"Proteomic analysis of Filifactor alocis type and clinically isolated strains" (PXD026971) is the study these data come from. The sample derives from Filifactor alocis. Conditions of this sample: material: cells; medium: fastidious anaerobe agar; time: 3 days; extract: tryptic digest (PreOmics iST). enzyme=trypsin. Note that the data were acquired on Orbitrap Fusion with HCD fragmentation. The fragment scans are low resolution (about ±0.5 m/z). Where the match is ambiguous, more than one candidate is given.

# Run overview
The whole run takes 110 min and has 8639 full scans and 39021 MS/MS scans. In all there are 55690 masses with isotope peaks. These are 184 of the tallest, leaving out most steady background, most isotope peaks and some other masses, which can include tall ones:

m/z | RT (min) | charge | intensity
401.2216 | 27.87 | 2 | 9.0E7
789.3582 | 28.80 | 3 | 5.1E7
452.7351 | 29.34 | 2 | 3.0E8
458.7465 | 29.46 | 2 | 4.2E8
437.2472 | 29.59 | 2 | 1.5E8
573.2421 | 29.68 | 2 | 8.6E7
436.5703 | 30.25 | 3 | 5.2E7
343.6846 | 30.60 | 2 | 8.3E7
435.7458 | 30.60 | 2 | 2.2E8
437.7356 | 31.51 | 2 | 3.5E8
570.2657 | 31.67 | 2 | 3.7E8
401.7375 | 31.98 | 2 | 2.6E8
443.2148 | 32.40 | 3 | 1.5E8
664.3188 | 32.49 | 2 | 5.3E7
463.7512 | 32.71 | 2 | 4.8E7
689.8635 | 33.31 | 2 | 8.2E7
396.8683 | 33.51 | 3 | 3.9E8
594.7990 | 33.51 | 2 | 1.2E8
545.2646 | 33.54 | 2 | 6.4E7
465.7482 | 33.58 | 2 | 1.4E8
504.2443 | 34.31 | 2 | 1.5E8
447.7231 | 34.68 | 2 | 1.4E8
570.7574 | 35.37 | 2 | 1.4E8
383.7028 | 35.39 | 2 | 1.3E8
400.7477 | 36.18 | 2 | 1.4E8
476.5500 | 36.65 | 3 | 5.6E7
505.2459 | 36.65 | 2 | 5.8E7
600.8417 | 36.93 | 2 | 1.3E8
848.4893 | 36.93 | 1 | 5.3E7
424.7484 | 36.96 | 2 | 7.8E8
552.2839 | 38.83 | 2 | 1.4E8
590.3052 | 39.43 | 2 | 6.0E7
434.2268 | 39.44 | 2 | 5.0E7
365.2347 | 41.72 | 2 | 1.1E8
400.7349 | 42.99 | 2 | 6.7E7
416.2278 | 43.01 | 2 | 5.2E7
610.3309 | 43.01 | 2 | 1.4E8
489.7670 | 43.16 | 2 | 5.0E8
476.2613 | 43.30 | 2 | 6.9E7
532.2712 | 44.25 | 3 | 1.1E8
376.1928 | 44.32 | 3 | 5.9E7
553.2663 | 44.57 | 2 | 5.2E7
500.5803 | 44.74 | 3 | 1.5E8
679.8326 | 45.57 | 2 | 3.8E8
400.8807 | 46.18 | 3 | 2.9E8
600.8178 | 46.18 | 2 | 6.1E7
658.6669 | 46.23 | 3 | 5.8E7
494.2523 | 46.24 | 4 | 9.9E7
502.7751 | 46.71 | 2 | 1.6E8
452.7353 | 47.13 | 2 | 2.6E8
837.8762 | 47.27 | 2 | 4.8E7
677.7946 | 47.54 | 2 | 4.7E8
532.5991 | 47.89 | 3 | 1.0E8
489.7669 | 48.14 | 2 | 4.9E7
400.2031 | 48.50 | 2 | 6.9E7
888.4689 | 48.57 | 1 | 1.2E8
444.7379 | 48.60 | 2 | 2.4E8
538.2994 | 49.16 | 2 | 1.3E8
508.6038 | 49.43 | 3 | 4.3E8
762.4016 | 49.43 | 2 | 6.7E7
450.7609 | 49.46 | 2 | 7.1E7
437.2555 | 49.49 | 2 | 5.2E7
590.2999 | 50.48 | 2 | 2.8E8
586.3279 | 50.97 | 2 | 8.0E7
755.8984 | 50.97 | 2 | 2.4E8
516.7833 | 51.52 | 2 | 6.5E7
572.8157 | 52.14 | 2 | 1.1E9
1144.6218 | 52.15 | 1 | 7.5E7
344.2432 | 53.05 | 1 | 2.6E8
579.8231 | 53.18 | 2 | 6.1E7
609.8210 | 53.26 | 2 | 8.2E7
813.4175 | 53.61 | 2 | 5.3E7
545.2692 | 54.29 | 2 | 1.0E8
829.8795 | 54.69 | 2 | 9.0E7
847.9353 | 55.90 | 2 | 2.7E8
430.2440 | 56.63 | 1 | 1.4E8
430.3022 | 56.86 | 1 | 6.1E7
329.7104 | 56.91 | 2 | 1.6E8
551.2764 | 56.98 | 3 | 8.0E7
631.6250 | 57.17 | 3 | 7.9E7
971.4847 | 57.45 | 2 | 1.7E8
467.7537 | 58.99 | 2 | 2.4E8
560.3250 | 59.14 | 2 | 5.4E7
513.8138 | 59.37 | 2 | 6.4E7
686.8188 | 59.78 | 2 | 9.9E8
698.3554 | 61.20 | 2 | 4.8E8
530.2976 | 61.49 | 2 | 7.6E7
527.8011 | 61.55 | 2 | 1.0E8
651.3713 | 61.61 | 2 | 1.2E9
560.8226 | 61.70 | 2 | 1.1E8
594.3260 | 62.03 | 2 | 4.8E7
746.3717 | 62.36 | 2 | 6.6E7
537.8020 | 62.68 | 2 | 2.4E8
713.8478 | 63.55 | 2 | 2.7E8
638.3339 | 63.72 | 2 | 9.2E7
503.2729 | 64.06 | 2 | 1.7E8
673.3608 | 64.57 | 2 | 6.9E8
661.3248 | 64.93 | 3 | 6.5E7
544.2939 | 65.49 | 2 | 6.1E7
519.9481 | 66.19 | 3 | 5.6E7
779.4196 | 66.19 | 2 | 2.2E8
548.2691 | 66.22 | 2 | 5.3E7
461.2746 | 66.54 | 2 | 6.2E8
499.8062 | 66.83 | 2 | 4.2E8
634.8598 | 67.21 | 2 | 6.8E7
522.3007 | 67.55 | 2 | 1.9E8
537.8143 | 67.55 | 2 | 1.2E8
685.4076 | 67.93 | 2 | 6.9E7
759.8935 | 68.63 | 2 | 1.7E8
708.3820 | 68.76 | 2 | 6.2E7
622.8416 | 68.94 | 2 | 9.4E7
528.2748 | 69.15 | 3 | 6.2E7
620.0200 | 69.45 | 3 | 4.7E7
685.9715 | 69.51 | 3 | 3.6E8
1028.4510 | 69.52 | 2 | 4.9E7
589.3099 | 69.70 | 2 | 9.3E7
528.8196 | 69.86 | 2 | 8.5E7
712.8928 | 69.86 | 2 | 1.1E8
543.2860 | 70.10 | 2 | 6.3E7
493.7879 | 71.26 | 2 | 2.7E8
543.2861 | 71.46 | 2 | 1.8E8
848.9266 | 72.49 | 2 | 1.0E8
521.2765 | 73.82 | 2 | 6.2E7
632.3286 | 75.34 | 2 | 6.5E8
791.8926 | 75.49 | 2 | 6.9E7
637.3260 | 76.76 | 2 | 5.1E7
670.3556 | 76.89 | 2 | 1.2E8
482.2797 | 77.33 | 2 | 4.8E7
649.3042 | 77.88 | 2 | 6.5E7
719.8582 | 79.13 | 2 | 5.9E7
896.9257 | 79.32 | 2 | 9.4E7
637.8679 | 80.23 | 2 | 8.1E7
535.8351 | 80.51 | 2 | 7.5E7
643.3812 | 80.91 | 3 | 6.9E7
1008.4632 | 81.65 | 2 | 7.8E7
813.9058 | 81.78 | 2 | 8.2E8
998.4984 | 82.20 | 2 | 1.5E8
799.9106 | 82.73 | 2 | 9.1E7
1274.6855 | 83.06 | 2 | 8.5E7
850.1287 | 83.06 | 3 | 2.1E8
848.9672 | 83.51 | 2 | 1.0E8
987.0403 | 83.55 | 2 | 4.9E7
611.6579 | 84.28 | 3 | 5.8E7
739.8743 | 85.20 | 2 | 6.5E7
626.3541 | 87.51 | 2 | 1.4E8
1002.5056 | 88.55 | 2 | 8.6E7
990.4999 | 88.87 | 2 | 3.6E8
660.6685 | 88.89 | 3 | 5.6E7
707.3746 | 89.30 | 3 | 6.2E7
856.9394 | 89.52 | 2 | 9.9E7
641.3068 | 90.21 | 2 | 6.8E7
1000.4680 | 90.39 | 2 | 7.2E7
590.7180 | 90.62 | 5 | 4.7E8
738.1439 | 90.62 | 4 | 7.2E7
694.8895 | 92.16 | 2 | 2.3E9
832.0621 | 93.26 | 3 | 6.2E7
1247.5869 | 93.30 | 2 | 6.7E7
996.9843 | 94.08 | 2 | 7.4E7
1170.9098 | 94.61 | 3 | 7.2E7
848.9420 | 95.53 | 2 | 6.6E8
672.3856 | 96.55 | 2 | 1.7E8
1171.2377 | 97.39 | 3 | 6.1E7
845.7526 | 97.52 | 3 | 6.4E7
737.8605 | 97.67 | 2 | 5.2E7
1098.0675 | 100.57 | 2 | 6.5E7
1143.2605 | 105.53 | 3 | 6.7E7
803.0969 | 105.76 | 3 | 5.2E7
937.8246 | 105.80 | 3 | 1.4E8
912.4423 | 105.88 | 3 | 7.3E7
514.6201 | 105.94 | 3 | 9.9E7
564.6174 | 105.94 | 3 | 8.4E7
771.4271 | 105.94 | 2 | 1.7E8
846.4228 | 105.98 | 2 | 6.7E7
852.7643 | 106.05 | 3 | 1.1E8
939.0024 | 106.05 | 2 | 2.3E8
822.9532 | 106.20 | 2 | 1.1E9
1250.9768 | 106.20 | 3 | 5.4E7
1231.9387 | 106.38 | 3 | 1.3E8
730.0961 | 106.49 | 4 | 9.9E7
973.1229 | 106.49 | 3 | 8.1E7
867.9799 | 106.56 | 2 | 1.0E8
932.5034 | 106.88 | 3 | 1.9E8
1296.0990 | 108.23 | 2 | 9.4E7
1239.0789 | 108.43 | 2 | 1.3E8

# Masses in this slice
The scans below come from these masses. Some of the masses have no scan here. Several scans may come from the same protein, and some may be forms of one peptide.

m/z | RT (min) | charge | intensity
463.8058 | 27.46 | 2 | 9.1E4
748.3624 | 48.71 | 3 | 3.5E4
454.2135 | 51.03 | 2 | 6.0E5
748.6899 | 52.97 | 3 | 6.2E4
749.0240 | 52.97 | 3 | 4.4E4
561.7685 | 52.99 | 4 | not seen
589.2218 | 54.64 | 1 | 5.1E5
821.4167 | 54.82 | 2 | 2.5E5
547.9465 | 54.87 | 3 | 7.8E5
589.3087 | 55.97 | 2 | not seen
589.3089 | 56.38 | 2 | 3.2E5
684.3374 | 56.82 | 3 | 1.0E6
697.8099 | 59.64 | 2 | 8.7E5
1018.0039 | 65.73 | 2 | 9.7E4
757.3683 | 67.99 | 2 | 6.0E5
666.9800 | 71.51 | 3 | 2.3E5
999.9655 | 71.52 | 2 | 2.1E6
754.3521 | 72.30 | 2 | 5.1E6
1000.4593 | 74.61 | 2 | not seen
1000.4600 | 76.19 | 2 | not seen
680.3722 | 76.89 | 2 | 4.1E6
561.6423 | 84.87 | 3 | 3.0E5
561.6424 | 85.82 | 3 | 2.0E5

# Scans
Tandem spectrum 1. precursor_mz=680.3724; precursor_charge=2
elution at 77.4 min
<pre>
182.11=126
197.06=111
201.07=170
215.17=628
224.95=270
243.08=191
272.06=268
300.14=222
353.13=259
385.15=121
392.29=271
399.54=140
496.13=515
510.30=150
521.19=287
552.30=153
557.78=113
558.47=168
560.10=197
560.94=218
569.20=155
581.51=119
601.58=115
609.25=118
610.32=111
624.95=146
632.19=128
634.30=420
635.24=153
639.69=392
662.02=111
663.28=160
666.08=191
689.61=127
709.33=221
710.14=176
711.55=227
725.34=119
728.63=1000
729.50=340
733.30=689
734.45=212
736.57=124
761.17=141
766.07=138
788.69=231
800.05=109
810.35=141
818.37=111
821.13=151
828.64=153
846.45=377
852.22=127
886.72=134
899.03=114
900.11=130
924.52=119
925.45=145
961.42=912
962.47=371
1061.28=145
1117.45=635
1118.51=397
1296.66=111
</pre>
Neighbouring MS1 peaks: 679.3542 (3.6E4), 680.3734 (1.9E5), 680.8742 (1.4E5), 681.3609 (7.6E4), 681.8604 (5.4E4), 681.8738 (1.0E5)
Rank 1: ELGVDIVIESTGK
Confidence: high, 99%
Source protein: Glyceraldehyde-3-phosphate dehydrogenase (gap, D6GSK9)
Fragment assignments:
- 215.17: a2
- 243.08: b2
- 272.06: a3
- 300.14: b3
- 392.29: y4
- 496.13: b5-H2O
- 521.19: y5
- 609.25: b6-H2O
- 634.30: y6
- 635.24: y6 isotope
- 733.30: y7
- 734.45: y7 isotope
- 846.45: y8
- 961.42: y9
- 962.47: y9 isotope
- 1117.45: y11
- 1118.51: y11 isotope

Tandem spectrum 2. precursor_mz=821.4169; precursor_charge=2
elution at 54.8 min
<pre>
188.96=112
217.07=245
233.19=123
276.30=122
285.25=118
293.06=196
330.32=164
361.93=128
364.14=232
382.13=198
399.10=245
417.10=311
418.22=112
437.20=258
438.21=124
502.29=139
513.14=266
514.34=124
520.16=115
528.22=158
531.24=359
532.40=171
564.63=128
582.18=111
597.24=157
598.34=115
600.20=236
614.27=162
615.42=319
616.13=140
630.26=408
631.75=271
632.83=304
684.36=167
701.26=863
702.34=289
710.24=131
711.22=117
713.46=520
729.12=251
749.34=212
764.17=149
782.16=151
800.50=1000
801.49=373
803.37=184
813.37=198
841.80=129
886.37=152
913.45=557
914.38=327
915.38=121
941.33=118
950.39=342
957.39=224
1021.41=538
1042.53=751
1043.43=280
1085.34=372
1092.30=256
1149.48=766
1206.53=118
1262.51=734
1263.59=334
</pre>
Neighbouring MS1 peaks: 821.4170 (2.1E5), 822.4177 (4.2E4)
Rank 1: DTYGYEIVAVNNRK
Confidence: high, 99%
Source protein: Glyceraldehyde-3-phosphate dehydrogenase (gap, D6GSK9)
Fragment assignments:
- 188.96: a2
- 217.07: b2
- 399.10: y3-H2O
- 417.10: y3
- 418.22: y3 isotope
- 437.20: b4
- 513.14: y4-H2O
- 514.34: y4-H2O isotope
- 531.24: y4
- 532.40: y4 isotope
- 582.18: b5-H2O
- 600.20: b5
- 630.26: y5
- 631.75: y11^2+
- 684.36: y6-NH3
- 701.26: y6
- 702.34: y6 isotope
- 713.46: y12^2+
- 729.12: b6
- 800.50: y7
- 801.49: y7 isotope
- 913.45: y8
- 914.38: y8 isotope
- 941.33: b8
- 1042.53: y9
- 1043.43: y9 isotope
- 1262.51: y11
- 1263.59: y11 isotope

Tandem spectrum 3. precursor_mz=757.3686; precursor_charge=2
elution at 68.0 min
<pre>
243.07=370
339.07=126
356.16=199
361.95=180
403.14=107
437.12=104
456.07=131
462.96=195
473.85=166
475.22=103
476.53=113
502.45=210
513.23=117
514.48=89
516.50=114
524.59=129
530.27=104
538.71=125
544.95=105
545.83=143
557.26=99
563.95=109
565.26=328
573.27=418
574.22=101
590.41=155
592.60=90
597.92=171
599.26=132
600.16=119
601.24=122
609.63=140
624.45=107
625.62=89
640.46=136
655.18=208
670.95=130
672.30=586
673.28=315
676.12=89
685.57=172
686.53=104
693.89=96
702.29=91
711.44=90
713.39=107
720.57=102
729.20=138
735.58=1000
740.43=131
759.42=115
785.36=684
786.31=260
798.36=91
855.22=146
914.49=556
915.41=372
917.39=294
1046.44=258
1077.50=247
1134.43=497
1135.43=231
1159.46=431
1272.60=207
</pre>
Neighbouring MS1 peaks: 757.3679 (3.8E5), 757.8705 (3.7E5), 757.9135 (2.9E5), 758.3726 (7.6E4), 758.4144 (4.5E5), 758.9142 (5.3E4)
Against scan 2, this peptide measures about 128.10 Da lighter. Recurring here: that scan's b4, b5 and b6. Moved by the same mass: that scan's y4 to 403.14 (y3 here), y6 to 573.27 (y5 here), y7 to 672.30 (y6 here), y8 to 785.36 (y7 here), y9 to 914.49 (y8 here).
Rank 1: DTYGYEIVAVNNR
Confidence: high, 99%
Source protein: Glyceraldehyde-3-phosphate dehydrogenase (gap, D6GSK9)
Fragment assignments:
- 403.14: y3
- 437.12: b4
- 573.27: y5
- 574.22: y5 isotope
- 600.16: b5
- 672.30: y6
- 673.28: y6 isotope
- 729.20: b6
- 785.36: y7
- 786.31: y7 isotope
- 914.49: y8
- 915.41: y8 isotope
- 1077.50: y9
- 1134.43: y10
- 1135.43: y10 isotope

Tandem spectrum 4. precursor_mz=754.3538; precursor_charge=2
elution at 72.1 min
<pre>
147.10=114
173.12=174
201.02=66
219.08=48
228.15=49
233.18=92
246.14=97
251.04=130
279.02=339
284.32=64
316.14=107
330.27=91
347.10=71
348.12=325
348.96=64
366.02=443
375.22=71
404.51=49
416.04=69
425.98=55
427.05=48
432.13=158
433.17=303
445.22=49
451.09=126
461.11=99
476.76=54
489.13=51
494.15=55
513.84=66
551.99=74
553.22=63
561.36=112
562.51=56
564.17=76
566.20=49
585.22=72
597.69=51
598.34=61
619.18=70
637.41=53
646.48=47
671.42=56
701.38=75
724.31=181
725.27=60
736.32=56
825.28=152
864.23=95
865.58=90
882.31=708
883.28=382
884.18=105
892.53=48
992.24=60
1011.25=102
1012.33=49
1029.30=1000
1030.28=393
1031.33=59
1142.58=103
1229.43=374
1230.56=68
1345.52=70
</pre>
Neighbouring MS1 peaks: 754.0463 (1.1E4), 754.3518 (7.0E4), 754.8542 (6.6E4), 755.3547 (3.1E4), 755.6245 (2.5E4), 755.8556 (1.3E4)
Rank 1: YDSLFGTYEGEVK
Confidence: high, 99%
Source protein: Glyceraldehyde-3-phosphate dehydrogenase (gap, D6GSK9)
Fragment assignments:
- 147.10: y1
- 228.15: y2-H2O
- 246.14: y2
- 251.04: a2
- 279.02: b2
- 348.12: b3-H2O
- 366.02: b3
- 375.22: y3
- 432.13: y4
- 451.09: a4
- 461.11: b4-H2O
- 561.36: y5
- 562.51: y5 isotope
- 598.34: a5
- 724.31: y6
- 725.27: y6 isotope
- 825.28: y7
- 864.23: y8-H2O
- 882.31: y8
- 883.28: y8 isotope
- 1029.30: y9
- 1030.28: y9 isotope
- 1142.58: y10
- 1229.43: y11
- 1230.56: y11 isotope

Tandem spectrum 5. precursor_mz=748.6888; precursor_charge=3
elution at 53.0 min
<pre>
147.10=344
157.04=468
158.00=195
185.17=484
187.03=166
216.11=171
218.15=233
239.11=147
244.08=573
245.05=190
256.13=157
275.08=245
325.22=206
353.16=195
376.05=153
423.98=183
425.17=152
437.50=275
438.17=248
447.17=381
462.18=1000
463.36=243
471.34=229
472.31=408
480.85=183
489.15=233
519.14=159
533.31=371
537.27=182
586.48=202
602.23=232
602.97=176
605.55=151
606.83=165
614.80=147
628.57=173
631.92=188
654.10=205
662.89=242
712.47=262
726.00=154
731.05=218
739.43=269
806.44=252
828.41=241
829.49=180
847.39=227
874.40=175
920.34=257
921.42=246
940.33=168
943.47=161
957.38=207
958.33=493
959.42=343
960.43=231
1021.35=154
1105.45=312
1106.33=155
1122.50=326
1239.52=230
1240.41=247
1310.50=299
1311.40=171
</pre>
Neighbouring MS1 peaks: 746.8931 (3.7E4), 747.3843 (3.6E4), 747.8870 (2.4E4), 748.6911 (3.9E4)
Rank 1: THHIISN(deam)ASC(cam)TTNC(cam)LAPFAK
Confidence: medium, 65%
Other possibilities: THHIISNASC(cam)TTN(deam)C(cam)LAPFAK, very low, 20%
Same sequence; the site is what is uncertain.
Source protein: Glyceraldehyde-3-phosphate dehydrogenase (gap, D6GSK9)
Fragment assignments (top candidate):
- 147.10: y1
- 218.15: y2
- 239.11: b2
- 376.05: b3
- 438.17: b8^2+
- 462.18: y4
- 463.36: y4 isotope
- 489.15: b4
- 533.31: y5
- 602.23: b5
- 662.89: b12^2+
- 806.44: y7
- 847.39: a8 or b15-H2O^2+
- 920.34: y8
- 940.33: b17^2+
- 1122.50: y10 or b10

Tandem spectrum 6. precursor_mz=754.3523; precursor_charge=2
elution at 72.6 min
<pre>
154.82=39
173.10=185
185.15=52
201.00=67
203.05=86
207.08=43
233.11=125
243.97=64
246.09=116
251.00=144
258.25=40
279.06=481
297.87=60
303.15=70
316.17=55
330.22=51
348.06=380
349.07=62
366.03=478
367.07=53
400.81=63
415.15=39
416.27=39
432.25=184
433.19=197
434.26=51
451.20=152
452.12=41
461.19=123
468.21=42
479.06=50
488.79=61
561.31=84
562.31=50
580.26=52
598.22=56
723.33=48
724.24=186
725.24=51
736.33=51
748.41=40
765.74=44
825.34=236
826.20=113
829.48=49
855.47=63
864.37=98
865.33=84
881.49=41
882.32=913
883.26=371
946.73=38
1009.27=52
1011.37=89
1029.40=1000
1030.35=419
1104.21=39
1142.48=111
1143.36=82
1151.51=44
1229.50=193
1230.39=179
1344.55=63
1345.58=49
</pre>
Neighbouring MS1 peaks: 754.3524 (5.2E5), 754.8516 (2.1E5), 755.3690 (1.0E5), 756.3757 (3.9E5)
Same precursor as scan 4 and at about the same time. The peaks in common include scan 4's y4, y5, y6, y7, y8, y9, y10 and y11.
Rank 1: YDSLFGTYEGEVK
Confidence: high, 99%
Source protein: Glyceraldehyde-3-phosphate dehydrogenase (gap, D6GSK9)
Fragment assignments:
- 246.09: y2
- 251.00: a2
- 279.06: b2
- 348.06: b3-H2O
- 366.03: b3
- 367.07: b3 isotope
- 415.15: y4-NH3
- 432.25: y4
- 451.20: a4
- 461.19: b4-H2O
- 479.06: b4
- 561.31: y5
- 598.22: a5
- 724.24: y6
- 725.24: y6 isotope
- 825.34: y7
- 826.20: y7 isotope
- 864.37: y8-H2O
- 882.32: y8
- 883.26: y8 isotope
- 1011.37: y9-H2O
- 1029.40: y9
- 1030.35: y9 isotope
- 1142.48: y10
- 1143.36: y10 isotope
- 1229.50: y11
- 1230.39: y11 isotope
- 1344.55: y12
- 1345.58: y12 isotope

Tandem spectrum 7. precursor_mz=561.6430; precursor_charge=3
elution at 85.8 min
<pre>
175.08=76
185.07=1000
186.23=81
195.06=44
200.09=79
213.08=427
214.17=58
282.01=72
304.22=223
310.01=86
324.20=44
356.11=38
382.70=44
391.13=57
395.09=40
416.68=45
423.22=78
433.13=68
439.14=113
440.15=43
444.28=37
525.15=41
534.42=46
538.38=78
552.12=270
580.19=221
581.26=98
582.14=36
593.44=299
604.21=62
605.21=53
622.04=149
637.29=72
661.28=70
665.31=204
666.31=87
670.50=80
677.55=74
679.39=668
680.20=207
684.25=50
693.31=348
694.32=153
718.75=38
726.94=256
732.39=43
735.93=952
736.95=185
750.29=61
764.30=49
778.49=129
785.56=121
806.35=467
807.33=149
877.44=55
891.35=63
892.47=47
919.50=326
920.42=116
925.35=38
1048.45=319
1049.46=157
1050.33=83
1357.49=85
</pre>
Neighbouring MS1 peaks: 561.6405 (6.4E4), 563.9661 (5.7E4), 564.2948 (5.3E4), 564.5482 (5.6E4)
Rank 1: LVIDGHEILLFEER
Confidence: high, 99%
Source protein: Glyceraldehyde-3-phosphate dehydrogenase (gap, D6GSK9)
Fragment assignments:
- 175.08: y1
- 185.07: a2
- 195.06: b2-H2O
- 213.08: b2
- 304.22: y2
- 382.70: b7^2+
- 423.22: b4-H2O
- 433.13: y3
- 439.14: b8^2+
- 552.12: b10^2+
- 580.19: y4
- 581.26: y4 isotope
- 593.44: y9^2+
- 622.04: y10^2+
- 679.39: y11^2+
- 693.31: y5
- 694.32: y5 isotope
- 726.94: y12-H2O^2+
- 735.93: y12^2+
- 764.30: b7
- 785.56: y13^2+
- 806.35: y6
- 807.33: y6 isotope
- 877.44: b8
- 919.50: y7
- 920.42: y7 isotope
- 1048.45: y8
- 1049.46: y8 isotope
- 1357.49: y11

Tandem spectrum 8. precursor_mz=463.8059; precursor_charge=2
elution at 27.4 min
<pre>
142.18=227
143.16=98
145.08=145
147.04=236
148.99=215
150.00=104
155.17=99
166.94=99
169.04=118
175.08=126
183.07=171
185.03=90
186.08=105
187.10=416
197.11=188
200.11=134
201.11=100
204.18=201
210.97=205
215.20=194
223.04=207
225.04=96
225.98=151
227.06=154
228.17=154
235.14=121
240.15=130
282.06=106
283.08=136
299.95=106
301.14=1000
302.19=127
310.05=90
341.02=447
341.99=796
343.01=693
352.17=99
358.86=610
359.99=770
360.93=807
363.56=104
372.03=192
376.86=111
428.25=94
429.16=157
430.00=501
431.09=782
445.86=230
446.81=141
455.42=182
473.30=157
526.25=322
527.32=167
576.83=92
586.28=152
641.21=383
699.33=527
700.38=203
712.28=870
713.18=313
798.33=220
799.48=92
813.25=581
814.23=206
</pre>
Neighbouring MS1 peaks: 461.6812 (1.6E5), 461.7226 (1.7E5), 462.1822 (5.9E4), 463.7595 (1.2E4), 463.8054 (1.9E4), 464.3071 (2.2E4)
Rank 1: KVILTAPGK
Confidence: high, 99%
Source protein: Glyceraldehyde-3-phosphate dehydrogenase (gap, D6GSK9)
Fragment assignments:
- 147.04: y1
- 200.11: a2
- 204.18: y2
- 210.97: b2-NH3
- 228.17: b2
- 283.08: y3-H2O
- 301.14: y3
- 341.02: b3
- 372.03: y4
- 473.30: y5
- 586.28: y6
- 699.33: y7
- 700.38: y7 isotope
- 798.33: y8
- 799.48: y8 isotope

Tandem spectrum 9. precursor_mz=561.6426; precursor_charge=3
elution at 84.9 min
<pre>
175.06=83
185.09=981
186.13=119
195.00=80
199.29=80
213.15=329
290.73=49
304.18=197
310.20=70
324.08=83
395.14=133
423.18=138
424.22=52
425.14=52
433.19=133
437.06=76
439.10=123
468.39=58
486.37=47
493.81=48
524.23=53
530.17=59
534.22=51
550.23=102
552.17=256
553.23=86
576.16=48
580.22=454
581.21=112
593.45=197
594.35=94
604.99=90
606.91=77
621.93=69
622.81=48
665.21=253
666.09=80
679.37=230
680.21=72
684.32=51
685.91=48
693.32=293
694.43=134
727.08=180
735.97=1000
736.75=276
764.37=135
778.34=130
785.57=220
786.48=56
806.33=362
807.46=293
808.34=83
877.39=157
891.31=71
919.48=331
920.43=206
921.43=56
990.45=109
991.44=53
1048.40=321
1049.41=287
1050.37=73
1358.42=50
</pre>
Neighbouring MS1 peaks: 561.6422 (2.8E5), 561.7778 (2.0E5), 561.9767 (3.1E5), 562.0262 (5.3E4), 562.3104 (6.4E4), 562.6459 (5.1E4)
Same precursor as scan 7. Shared peaks include that scan's y6, y7, y8, y9^2+, y10^2+, y11^2+, y12^2+ and y13^2+.
Rank 1: LVIDGHEILLFEER
Confidence: high, 99%
Source protein: Glyceraldehyde-3-phosphate dehydrogenase (gap, D6GSK9)
Fragment assignments:
- 175.06: y1
- 185.09: a2
- 213.15: b2
- 290.73: y4^2+
- 304.18: y2
- 423.18: b4-H2O
- 424.22: b4-H2O isotope
- 433.19: y3
- 439.10: b8^2+
- 552.17: b10^2+
- 580.22: y4
- 581.21: y4 isotope
- 593.45: y9^2+
- 621.93: y10^2+
- 679.37: y11^2+
- 693.32: y5
- 694.43: y5 isotope
- 727.08: y12-H2O^2+
- 735.97: y12^2+
- 764.37: b7
- 785.57: y13^2+
- 806.33: y6
- 877.39: b8
- 919.48: y7
- 920.43: y7 isotope
- 990.45: b9
- 991.44: b9 isotope
- 1048.40: y8

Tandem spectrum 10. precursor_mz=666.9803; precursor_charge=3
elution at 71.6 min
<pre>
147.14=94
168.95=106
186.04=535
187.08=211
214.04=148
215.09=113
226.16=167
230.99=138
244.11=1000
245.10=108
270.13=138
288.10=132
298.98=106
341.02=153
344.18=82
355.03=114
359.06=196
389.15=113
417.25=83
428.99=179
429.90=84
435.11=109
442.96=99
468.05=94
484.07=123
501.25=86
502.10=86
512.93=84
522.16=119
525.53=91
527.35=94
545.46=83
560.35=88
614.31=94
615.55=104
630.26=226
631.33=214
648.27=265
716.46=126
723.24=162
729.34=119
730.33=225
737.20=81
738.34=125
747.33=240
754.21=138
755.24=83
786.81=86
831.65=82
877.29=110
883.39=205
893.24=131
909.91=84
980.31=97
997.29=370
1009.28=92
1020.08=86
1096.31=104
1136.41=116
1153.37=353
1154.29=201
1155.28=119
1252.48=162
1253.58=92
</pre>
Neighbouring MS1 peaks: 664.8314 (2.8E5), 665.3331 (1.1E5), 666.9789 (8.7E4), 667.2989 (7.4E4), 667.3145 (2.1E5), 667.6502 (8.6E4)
Rank 1: NVDATFVVGVNC(cam)NSYDPK
Confidence: high, 99%
Source protein: Glyceraldehyde-3-phosphate dehydrogenase (gap, D6GSK9)
Fragment assignments:
- 147.14: y1
- 186.04: a2
- 214.04: b2
- 244.11: y2
- 359.06: y3
- 501.25: b5
- 522.16: y4
- 648.27: b6
- 723.24: y6
- 730.33: b14-H2O^2+ or b7-NH3
- 747.33: b7
- 883.39: y7
- 893.24: y16^2+
- 980.31: y8-NH3
- 997.29: y8
- 1096.31: y9
- 1136.41: y10-NH3
- 1153.37: y10
- 1154.29: y10 isotope
- 1252.48: y11
- 1253.58: y11 isotope

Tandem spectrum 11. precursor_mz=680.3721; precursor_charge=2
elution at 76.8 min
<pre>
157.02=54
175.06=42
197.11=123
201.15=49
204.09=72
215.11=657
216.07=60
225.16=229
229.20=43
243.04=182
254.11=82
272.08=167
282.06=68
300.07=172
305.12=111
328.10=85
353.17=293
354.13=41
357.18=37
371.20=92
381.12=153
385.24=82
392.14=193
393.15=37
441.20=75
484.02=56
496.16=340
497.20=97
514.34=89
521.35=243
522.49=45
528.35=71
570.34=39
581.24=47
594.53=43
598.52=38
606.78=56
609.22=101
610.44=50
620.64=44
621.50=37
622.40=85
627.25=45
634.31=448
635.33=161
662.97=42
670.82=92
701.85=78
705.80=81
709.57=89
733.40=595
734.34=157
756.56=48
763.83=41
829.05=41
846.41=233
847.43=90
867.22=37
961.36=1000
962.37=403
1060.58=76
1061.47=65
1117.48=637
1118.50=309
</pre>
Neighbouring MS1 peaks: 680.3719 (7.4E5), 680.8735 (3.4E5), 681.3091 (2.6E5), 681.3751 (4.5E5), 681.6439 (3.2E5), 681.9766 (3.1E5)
Same precursor as scan 1. Recurring here: that scan's b3, y4, y5, y6, y7, y8, y9 and y11.
Rank 1: ELGVDIVIESTGK
Confidence: high, 99%
Source protein: Glyceraldehyde-3-phosphate dehydrogenase (gap, D6GSK9)
Fragment assignments:
- 204.09: y2
- 215.11: a2
- 225.16: b2-H2O
- 243.04: b2
- 272.08: a3
- 282.06: b3-H2O
- 300.07: b3
- 305.12: y3
- 371.20: a4
- 381.12: b4-H2O
- 392.14: y4
- 393.15: y4 isotope
- 496.16: b5-H2O
- 497.20: b5-H2O isotope
- 514.34: b5
- 521.35: y5
- 522.49: y5 isotope
- 606.78: y12-H2O^2+
- 609.22: b6-H2O
- 627.25: b6
- 634.31: y6
- 635.33: y6 isotope
- 733.40: y7
- 734.34: y7 isotope
- 846.41: y8
- 847.43: y8 isotope
- 961.36: y9
- 962.37: y9 isotope
- 1060.58: y10
- 1061.47: y10 isotope
- 1117.48: y11
- 1118.50: y11 isotope

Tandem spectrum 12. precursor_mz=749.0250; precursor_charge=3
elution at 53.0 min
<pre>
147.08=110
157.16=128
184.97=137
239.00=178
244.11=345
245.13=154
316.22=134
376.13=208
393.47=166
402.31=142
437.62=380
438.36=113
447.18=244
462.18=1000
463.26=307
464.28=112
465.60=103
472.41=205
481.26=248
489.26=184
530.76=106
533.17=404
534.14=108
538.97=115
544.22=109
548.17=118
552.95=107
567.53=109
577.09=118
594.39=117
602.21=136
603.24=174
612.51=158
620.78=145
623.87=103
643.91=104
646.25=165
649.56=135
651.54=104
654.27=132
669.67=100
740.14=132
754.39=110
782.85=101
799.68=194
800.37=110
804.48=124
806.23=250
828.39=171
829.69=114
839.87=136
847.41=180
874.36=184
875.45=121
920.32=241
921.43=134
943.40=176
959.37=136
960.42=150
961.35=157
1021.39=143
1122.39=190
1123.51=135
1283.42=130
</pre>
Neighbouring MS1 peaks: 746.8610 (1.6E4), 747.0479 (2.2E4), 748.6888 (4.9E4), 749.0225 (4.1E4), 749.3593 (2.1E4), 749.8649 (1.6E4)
Rank 1: THHIISNASC(cam)TTN(deam)C(cam)LAPFAK with an M+1 precursor
Confidence: low, 45%
Other possibilities: THHIISN(deam)ASC(cam)TTNC(cam)LAPFAK with an M+1 precursor, low, 40%
Source protein: Glyceraldehyde-3-phosphate dehydrogenase (gap, D6GSK9)
Fragment assignments (top candidate):
- 147.08: y1
- 239.00: b2
- 376.13: b3
- 402.31: b7^2+
- 437.62: b8^2+
- 462.18: y4
- 463.26: y4 isotope
- 481.26: b9^2+
- 489.26: b4
- 533.17: y5
- 534.14: y5 isotope
- 602.21: b5
- 646.25: y6
- 799.68: b14^2+
- 806.23: y7
- 847.41: b15-H2O^2+
- 874.36: b8
- 875.45: b8 isotope
- 943.40: b9-H2O
- 961.35: b9
- 1283.42: y11

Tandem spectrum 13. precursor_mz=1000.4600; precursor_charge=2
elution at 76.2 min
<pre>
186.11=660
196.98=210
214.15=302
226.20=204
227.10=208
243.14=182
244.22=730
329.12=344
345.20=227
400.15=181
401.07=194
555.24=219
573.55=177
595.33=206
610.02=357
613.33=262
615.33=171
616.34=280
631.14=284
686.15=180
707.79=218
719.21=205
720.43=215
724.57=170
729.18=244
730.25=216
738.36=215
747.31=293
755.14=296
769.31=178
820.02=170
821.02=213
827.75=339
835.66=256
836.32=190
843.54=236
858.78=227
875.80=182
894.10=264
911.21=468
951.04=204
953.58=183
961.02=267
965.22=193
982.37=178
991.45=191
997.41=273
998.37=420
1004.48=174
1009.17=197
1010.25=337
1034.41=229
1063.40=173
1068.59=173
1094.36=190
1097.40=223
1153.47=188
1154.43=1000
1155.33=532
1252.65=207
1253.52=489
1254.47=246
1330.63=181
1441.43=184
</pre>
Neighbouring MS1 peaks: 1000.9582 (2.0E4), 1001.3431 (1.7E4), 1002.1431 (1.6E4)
Against scan 10, this peptide measures about 0.99 Da heavier. Shared peaks include that scan's b2, b7 and y2.
Rank 1: NVDATFVVGVNC(cam)N(deam)SYDPK
Confidence: low, 60%
Other possibilities: NVDATFVVGVN(deam)C(cam)NSYDPK, very low, 15%
Same sequence; the site is what is uncertain.
Source protein: Glyceraldehyde-3-phosphate dehydrogenase (gap, D6GSK9), if the peptide is right
Fragment assignments (top candidate):
- 186.11: a2
- 196.98: b2-NH3
- 214.15: b2
- 226.20: y2-H2O
- 227.10: y2-NH3
- 244.22: y2
- 329.12: b3
- 400.15: b4
- 747.31: b7
- 836.32: y15^2+
- 894.10: y16^2+
- 991.45: precursor-H2O^2+
- 998.37: y8
- 1097.40: y9
- 1154.43: y10
- 1155.33: y10 isotope
- 1253.52: y11
- 1254.47: y11 isotope

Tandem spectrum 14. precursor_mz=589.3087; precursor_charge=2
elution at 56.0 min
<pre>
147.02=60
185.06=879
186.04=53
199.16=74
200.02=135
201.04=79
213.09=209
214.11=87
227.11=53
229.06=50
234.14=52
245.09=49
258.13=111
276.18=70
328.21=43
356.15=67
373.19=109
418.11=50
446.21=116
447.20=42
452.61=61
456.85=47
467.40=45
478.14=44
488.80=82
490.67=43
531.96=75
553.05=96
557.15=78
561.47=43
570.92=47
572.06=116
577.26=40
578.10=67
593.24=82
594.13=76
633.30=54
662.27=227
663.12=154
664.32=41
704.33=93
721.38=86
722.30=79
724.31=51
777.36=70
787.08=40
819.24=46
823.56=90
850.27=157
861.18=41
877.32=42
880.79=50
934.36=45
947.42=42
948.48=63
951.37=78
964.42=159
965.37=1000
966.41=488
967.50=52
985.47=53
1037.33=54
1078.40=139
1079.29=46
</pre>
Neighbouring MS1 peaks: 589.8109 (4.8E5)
Rank 1: VIDEQFGIEK
Confidence: high, 99%
Source protein: Glyceraldehyde-3-phosphate dehydrogenase (gap, D6GSK9)
Fragment assignments:
- 147.02: y1
- 185.06: a2
- 213.09: b2
- 258.13: y2-H2O
- 276.18: y2
- 328.21: b3
- 446.21: y4
- 447.20: y4 isotope
- 593.24: y5
- 704.33: y6-NH3 or a6
- 721.38: y6
- 850.27: y7
- 947.42: y8-H2O
- 965.37: y8
- 966.41: y8 isotope
- 1078.40: y9
- 1079.29: y9 isotope

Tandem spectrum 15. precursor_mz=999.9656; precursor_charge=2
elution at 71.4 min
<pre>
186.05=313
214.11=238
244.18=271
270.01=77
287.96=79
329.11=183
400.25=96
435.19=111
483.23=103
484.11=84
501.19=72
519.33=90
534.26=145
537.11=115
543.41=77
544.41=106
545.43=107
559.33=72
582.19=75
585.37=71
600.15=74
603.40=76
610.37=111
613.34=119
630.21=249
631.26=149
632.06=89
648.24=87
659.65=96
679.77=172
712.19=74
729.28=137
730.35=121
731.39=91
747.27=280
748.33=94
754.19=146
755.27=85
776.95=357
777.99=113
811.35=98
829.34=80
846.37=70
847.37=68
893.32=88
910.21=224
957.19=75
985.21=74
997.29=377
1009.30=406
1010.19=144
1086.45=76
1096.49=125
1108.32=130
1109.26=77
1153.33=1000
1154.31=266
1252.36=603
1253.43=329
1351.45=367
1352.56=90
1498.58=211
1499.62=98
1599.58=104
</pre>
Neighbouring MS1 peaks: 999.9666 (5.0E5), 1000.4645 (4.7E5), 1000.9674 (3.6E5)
The same neutral mass as scan 10, at another charge and at about the same time. Shared peaks include that scan's b6, b7, y2, y8, y9, y10, y11 and y16^2+.
Rank 1: NVDATFVVGVNC(cam)NSYDPK
Confidence: high, 99%
Source protein: Glyceraldehyde-3-phosphate dehydrogenase (gap, D6GSK9)
Fragment assignments:
- 186.05: a2
- 214.11: b2
- 244.18: y2
- 329.11: b3
- 400.25: b4
- 483.23: b5-H2O
- 501.19: b5
- 630.21: b6-H2O
- 648.24: b6
- 729.28: b7-H2O
- 747.27: b7
- 748.33: b7 isotope
- 829.34: b8-NH3
- 846.37: b8
- 893.32: y16^2+
- 985.21: b10-NH3
- 997.29: y8
- 1096.49: y9
- 1153.33: y10
- 1154.31: y10 isotope
- 1252.36: y11
- 1253.43: y11 isotope
- 1351.45: y12
- 1352.56: y12 isotope
- 1498.58: y13
- 1499.62: y13 isotope
- 1599.58: y14

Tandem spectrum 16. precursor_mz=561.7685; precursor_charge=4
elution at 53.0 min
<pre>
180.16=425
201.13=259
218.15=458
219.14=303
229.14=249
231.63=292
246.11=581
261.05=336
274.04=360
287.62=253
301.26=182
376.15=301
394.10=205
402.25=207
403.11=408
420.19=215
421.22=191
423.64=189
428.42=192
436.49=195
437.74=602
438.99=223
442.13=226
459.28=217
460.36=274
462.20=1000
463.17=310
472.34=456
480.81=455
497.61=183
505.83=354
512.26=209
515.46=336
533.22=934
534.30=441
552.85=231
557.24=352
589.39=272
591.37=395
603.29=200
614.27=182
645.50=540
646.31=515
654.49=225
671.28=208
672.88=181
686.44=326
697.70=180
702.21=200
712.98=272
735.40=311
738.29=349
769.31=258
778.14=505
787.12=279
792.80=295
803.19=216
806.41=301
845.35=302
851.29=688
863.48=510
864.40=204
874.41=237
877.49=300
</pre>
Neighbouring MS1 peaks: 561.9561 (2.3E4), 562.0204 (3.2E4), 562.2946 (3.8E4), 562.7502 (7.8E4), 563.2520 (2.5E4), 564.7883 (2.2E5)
Rank 1: THHIISNASC(cam)TTN(deam)C(cam)LAPFAK
Confidence: fairly high, 85%
Source protein: Glyceraldehyde-3-phosphate dehydrogenase (gap, D6GSK9)
Fragment assignments:
- 201.13: y2-NH3
- 218.15: y2
- 231.63: y4^2+
- 376.15: b3
- 437.74: b8^2+
- 442.13: b12^3+
- 462.20: y4
- 463.17: y4 isotope
- 533.22: y5
- 534.30: y5 isotope
- 557.24: precursor-H2O^4+
- 671.28: b6-H2O
- 778.14: y14^2+
- 803.19: b7
- 806.41: y7
- 874.41: b8

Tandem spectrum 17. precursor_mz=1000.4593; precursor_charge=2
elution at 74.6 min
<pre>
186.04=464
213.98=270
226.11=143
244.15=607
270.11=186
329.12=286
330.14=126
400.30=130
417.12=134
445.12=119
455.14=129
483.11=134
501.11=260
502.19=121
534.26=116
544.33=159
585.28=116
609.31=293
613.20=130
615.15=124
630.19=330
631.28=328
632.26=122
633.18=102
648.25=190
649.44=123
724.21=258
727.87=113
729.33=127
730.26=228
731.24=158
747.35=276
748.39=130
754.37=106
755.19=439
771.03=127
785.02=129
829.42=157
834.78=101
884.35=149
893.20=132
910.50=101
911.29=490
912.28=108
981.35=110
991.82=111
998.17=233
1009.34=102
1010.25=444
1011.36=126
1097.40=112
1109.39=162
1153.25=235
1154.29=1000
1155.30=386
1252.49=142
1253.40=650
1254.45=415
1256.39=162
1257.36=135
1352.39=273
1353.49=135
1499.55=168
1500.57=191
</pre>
Compared with scan 10, the neutral mass is about 0.98 Da heavier. The peaks in common include that scan's b2, b5, b6, b7 and y2.
Rank 1: NVDATFVVGVNC(cam)N(deam)SYDPK
Confidence: high, 98%
Source protein: Glyceraldehyde-3-phosphate dehydrogenase (gap, D6GSK9)
Fragment assignments:
- 186.04: a2
- 213.98: b2
- 226.11: y2-H2O
- 244.15: y2
- 329.12: b3
- 400.30: b4
- 483.11: b5-H2O
- 501.11: b5
- 609.31: y5
- 630.19: b6-H2O
- 648.25: b6
- 724.21: y6
- 729.33: b7-H2O
- 730.26: b7-NH3
- 747.35: b7
- 748.39: b7 isotope
- 829.42: b8-NH3
- 884.35: y7
- 981.35: y8-NH3
- 998.17: y8
- 1097.40: y9
- 1154.29: y10
- 1155.30: y10 isotope
- 1253.40: y11
- 1254.45: y11 isotope
- 1352.39: y12
- 1353.49: y12 isotope
- 1499.55: y13
- 1500.57: y13 isotope

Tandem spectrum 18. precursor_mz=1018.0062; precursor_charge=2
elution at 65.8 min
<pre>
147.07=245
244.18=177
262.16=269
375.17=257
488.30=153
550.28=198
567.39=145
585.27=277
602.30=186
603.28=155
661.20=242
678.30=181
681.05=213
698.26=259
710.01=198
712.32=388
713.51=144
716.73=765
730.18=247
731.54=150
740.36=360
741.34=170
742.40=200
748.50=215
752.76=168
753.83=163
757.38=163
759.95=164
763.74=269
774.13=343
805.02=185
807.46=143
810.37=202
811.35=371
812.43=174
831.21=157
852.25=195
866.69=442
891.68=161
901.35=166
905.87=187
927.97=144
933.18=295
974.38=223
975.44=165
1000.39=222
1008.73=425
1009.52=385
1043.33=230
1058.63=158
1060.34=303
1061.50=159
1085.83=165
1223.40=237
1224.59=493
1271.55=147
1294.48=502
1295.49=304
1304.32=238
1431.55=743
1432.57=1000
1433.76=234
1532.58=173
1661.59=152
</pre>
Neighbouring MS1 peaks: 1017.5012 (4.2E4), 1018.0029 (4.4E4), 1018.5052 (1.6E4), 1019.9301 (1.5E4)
Rank 1: GLMTTVHAYTNDQNILDK with an M+1 precursor
Confidence: high, 98%
Source protein: Glyceraldehyde-3-phosphate dehydrogenase (gap, D6GSK9)
Fragment assignments:
- 147.07: y1
- 262.16: y2
- 375.17: y3
- 488.30: y4
- 585.27: b6-H2O or y5-NH3
- 602.30: y5
- 712.32: a7 or y6-H2O
- 716.73: b13^2+ or y12^2+
- 730.18: y6
- 740.36: b7
- 741.34: b7 isotope
- 774.13: b14^2+
- 807.46: y14-H2O^2+
- 811.35: b8
- 812.43: b8 isotope
- 866.69: y15^2+
- 974.38: b9
- 975.44: b9 isotope
- 1008.73: precursor-H2O^2+
- 1043.33: y9-NH3
- 1060.34: y9
- 1061.50: y9 isotope
- 1223.40: y10
- 1294.48: y11
- 1295.49: y11 isotope
- 1304.32: b12
- 1431.55: y12
- 1432.57: b13
- 1433.76: b13 isotope

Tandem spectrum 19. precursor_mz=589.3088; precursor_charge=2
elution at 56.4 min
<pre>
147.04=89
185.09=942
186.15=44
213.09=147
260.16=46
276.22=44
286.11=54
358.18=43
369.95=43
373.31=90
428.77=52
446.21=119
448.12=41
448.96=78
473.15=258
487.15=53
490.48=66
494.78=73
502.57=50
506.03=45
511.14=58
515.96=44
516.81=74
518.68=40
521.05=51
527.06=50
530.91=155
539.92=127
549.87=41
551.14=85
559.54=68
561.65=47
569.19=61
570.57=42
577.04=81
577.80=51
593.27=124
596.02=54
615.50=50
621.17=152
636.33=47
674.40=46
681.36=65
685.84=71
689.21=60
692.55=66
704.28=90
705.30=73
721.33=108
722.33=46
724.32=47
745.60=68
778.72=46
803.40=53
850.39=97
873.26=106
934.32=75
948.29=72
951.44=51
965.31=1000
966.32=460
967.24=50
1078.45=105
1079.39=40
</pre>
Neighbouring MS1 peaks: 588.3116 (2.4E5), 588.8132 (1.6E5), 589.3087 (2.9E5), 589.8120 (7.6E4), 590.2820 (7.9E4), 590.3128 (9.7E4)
Same precursor as scan 14 and at about the same time. Recurring here: that scan's y1, y2, y4, y5, y6, y7, y8 and y9.
Rank 1: VIDEQFGIEK
Confidence: high, 99%
Source protein: Glyceraldehyde-3-phosphate dehydrogenase (gap, D6GSK9)
Fragment assignments:
- 147.04: y1
- 185.09: a2
- 213.09: b2
- 276.22: y2
- 446.21: y4
- 530.91: y9-H2O^2+
- 539.92: y9^2+
- 593.27: y5
- 704.28: y6-NH3 or a6
- 721.33: y6
- 722.33: y6 isotope
- 850.39: y7
- 948.29: y8-NH3
- 965.31: y8
- 966.32: y8 isotope
- 1078.45: y9
- 1079.39: y9 isotope

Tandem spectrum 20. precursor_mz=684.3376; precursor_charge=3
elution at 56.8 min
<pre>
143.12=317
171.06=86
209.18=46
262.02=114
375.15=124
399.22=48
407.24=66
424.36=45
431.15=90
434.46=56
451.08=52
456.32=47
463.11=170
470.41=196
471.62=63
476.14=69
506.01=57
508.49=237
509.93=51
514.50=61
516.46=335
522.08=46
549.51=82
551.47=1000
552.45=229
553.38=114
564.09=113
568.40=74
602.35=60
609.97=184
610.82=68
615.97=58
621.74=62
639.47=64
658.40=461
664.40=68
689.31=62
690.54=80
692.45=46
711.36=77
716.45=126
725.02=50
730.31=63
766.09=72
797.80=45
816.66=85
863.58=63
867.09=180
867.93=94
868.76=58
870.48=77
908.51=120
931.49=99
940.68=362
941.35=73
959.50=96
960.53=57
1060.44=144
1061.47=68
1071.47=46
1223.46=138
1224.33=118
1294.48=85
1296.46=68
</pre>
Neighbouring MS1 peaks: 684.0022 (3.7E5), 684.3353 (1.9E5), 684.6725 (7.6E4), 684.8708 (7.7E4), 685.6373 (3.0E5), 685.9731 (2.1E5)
Rank 1: GLM(ox)TTVHAYTNDQNILDK with an M+1 precursor
Confidence: high, 99%
Source protein: Glyceraldehyde-3-phosphate dehydrogenase (gap, D6GSK9)
Fragment assignments:
- 143.12: a2
- 171.06: b2
- 262.02: y2
- 375.15: y3
- 602.35: y5
- 716.45: y12^2+
- 725.02: b13^2+
- 730.31: y6
- 766.09: y13^2+
- 816.66: y14^2+
- 867.09: y15^2+
- 931.49: y16-H2O^2+
- 940.68: y16^2+
- 941.35: y8-H2O
- 959.50: y8
- 960.53: y8 isotope
- 1060.44: y9
- 1061.47: y9 isotope
- 1223.46: y10
- 1224.33: y10 isotope
- 1294.48: y11

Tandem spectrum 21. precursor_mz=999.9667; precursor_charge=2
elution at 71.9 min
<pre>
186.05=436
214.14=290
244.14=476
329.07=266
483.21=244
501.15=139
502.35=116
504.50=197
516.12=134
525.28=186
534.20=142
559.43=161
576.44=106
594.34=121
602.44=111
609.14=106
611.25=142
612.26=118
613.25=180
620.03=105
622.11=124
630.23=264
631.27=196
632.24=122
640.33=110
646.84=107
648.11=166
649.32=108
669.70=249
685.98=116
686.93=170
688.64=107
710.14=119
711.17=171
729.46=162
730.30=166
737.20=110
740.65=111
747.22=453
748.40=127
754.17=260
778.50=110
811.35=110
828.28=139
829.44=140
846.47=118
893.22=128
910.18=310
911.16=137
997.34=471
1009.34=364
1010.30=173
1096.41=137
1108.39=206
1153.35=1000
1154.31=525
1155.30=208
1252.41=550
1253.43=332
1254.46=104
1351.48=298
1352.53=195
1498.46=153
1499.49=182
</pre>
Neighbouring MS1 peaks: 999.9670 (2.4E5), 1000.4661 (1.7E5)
Same neutral mass as scan 10, in a different charge state and at about the same time. The peaks in common include that scan's b6, b7, y2, y8, y9, y10, y11 and y16^2+.
Rank 1: NVDATFVVGVNC(cam)NSYDPK
Confidence: high, 99%
Source protein: Glyceraldehyde-3-phosphate dehydrogenase (gap, D6GSK9)
Fragment assignments:
- 186.05: a2
- 214.14: b2
- 244.14: y2
- 329.07: b3
- 483.21: b5-H2O
- 501.15: b5
- 609.14: y5
- 630.23: b6-H2O
- 648.11: b6
- 730.30: b7-NH3
- 747.22: b7
- 748.40: b7 isotope
- 828.28: b8-H2O
- 829.44: b8-NH3
- 846.47: b8
- 893.22: y16^2+
- 997.34: y8
- 1096.41: y9
- 1153.35: y10
- 1154.31: y10 isotope
- 1252.41: y11
- 1253.43: y11 isotope
- 1351.48: y12
- 1352.53: y12 isotope
- 1498.46: y13

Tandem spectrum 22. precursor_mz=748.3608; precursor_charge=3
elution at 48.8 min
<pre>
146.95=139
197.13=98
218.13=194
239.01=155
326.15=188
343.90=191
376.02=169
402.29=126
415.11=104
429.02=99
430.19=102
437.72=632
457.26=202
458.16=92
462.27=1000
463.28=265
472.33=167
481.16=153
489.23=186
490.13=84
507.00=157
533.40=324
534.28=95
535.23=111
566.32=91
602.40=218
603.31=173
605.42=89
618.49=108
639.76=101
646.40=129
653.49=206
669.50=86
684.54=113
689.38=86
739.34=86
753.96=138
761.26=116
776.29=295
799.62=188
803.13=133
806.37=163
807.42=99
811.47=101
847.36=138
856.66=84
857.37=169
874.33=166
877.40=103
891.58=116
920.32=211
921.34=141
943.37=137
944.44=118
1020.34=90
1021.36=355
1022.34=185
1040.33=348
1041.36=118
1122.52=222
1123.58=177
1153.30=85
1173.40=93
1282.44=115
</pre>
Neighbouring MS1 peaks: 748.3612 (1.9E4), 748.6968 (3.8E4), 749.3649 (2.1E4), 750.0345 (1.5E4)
Against scan 16, this peptide measures about 0.98 Da lighter. Recurring here: scan 16's b3, b8, b8^2+, y2, y4, y5 and y7.
Rank 1: THHIISNASC(cam)TTNC(cam)LAPFAK
Confidence: high, 99%
Source protein: Glyceraldehyde-3-phosphate dehydrogenase (gap, D6GSK9)
Fragment assignments:
- 146.95: y1
- 218.13: y2
- 239.01: b2
- 376.02: b3
- 437.72: b8^2+
- 462.27: y4
- 463.28: y4 isotope
- 489.23: b4
- 533.40: y5
- 534.28: y5 isotope
- 602.40: b5
- 646.40: y6
- 653.49: b12-H2O^2+
- 689.38: b6
- 799.62: b14^2+
- 806.37: y7
- 807.42: y7 isotope
- 857.37: b8-NH3
- 874.33: b8
- 891.58: b16^2+
- 920.32: y8
- 921.34: y8 isotope
- 943.37: b9-H2O
- 1021.36: y9
- 1022.34: y9 isotope
- 1040.33: b19-H2O^2+ or b19-NH3^2+
- 1122.52: y10
- 1123.58: y10 isotope
- 1282.44: y11

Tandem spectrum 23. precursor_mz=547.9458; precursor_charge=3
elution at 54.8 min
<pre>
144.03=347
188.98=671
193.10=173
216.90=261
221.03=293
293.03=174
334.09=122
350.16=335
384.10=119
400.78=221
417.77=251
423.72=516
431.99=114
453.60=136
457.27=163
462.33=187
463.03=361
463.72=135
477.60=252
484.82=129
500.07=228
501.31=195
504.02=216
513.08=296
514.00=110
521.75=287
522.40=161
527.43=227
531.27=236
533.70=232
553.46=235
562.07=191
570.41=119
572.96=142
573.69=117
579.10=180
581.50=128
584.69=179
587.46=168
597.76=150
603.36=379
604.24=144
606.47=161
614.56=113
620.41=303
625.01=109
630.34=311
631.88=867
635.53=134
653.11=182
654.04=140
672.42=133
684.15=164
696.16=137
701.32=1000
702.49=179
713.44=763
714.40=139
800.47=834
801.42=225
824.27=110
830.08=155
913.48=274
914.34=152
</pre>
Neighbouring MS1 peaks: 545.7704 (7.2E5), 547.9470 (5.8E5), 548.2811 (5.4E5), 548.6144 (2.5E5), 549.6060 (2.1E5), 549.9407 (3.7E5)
The same neutral mass as scan 2, at another charge and at about the same time. The peaks in common include that scan's y4, y5, y6, y7, y8, y11^2+ and y12^2+.
Rank 1: DTYGYEIVAVNNRK
Confidence: high, 99%
Source protein: Glyceraldehyde-3-phosphate dehydrogenase (gap, D6GSK9)
Fragment assignments:
- 188.98: a2
- 400.78: y7^2+
- 457.27: y8^2+
- 462.33: b8-H2O^2+
- 521.75: y9^2+
- 531.27: y4
- 603.36: y10^2+
- 630.34: y5
- 631.88: y11^2+
- 701.32: y6
- 702.49: y6 isotope
- 713.44: y12^2+
- 800.47: y7
- 801.42: y7 isotope
- 824.27: b7-H2O
- 913.48: y8
- 914.34: y8 isotope

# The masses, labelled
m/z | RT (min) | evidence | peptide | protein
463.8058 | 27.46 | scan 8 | KVILTAPGK | gap
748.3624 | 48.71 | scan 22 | THHIISNASC(cam)TTNC(cam)LAPFAK | gap
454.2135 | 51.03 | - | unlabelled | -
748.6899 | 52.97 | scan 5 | THHIISN(deam)ASC(cam)TTNC(cam)LAPFAK (site uncertain) | gap
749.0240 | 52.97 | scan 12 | THHIISNASC(cam)TTN(deam)C(cam)LAPFAK with an M+1 precursor (uncertain) | gap
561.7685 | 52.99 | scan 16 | THHIISNASC(cam)TTN(deam)C(cam)LAPFAK | gap
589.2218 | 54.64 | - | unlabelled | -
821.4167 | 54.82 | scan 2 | DTYGYEIVAVNNRK | gap
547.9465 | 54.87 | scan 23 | DTYGYEIVAVNNRK | gap
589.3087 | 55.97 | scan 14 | VIDEQFGIEK | gap
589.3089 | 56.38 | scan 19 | VIDEQFGIEK | gap
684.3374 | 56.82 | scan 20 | GLM(ox)TTVHAYTNDQNILDK with an M+1 precursor | gap
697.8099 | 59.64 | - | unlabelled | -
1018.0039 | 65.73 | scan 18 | GLMTTVHAYTNDQNILDK with an M+1 precursor | gap
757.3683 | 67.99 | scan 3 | DTYGYEIVAVNNR | gap
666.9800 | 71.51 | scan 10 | NVDATFVVGVNC(cam)NSYDPK | gap
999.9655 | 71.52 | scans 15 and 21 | NVDATFVVGVNC(cam)NSYDPK | gap
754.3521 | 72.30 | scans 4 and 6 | YDSLFGTYEGEVK | gap
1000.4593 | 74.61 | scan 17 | NVDATFVVGVNC(cam)N(deam)SYDPK | gap
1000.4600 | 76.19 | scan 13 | NVDATFVVGVNC(cam)N(deam)SYDPK (uncertain) | gap, if the peptide is right
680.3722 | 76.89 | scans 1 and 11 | ELGVDIVIESTGK | gap
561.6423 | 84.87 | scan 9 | LVIDGHEILLFEER | gap
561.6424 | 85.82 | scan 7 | LVIDGHEILLFEER | gap

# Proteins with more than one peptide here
- Scans 1, 2, 3, 4, 5, 6, 7, 8, 9, 10, 11, 12, 14, 15, 16, 17, 18, 19, 20, 21, 22 and 23: 10 peptides of Glyceraldehyde-3-phosphate dehydrogenase (gap, D6GSK9). These scans cover residues 26-39, 50-62, 69-82, 91-103 and 120-194 of its 338 residues. Scan 13 may belong here too.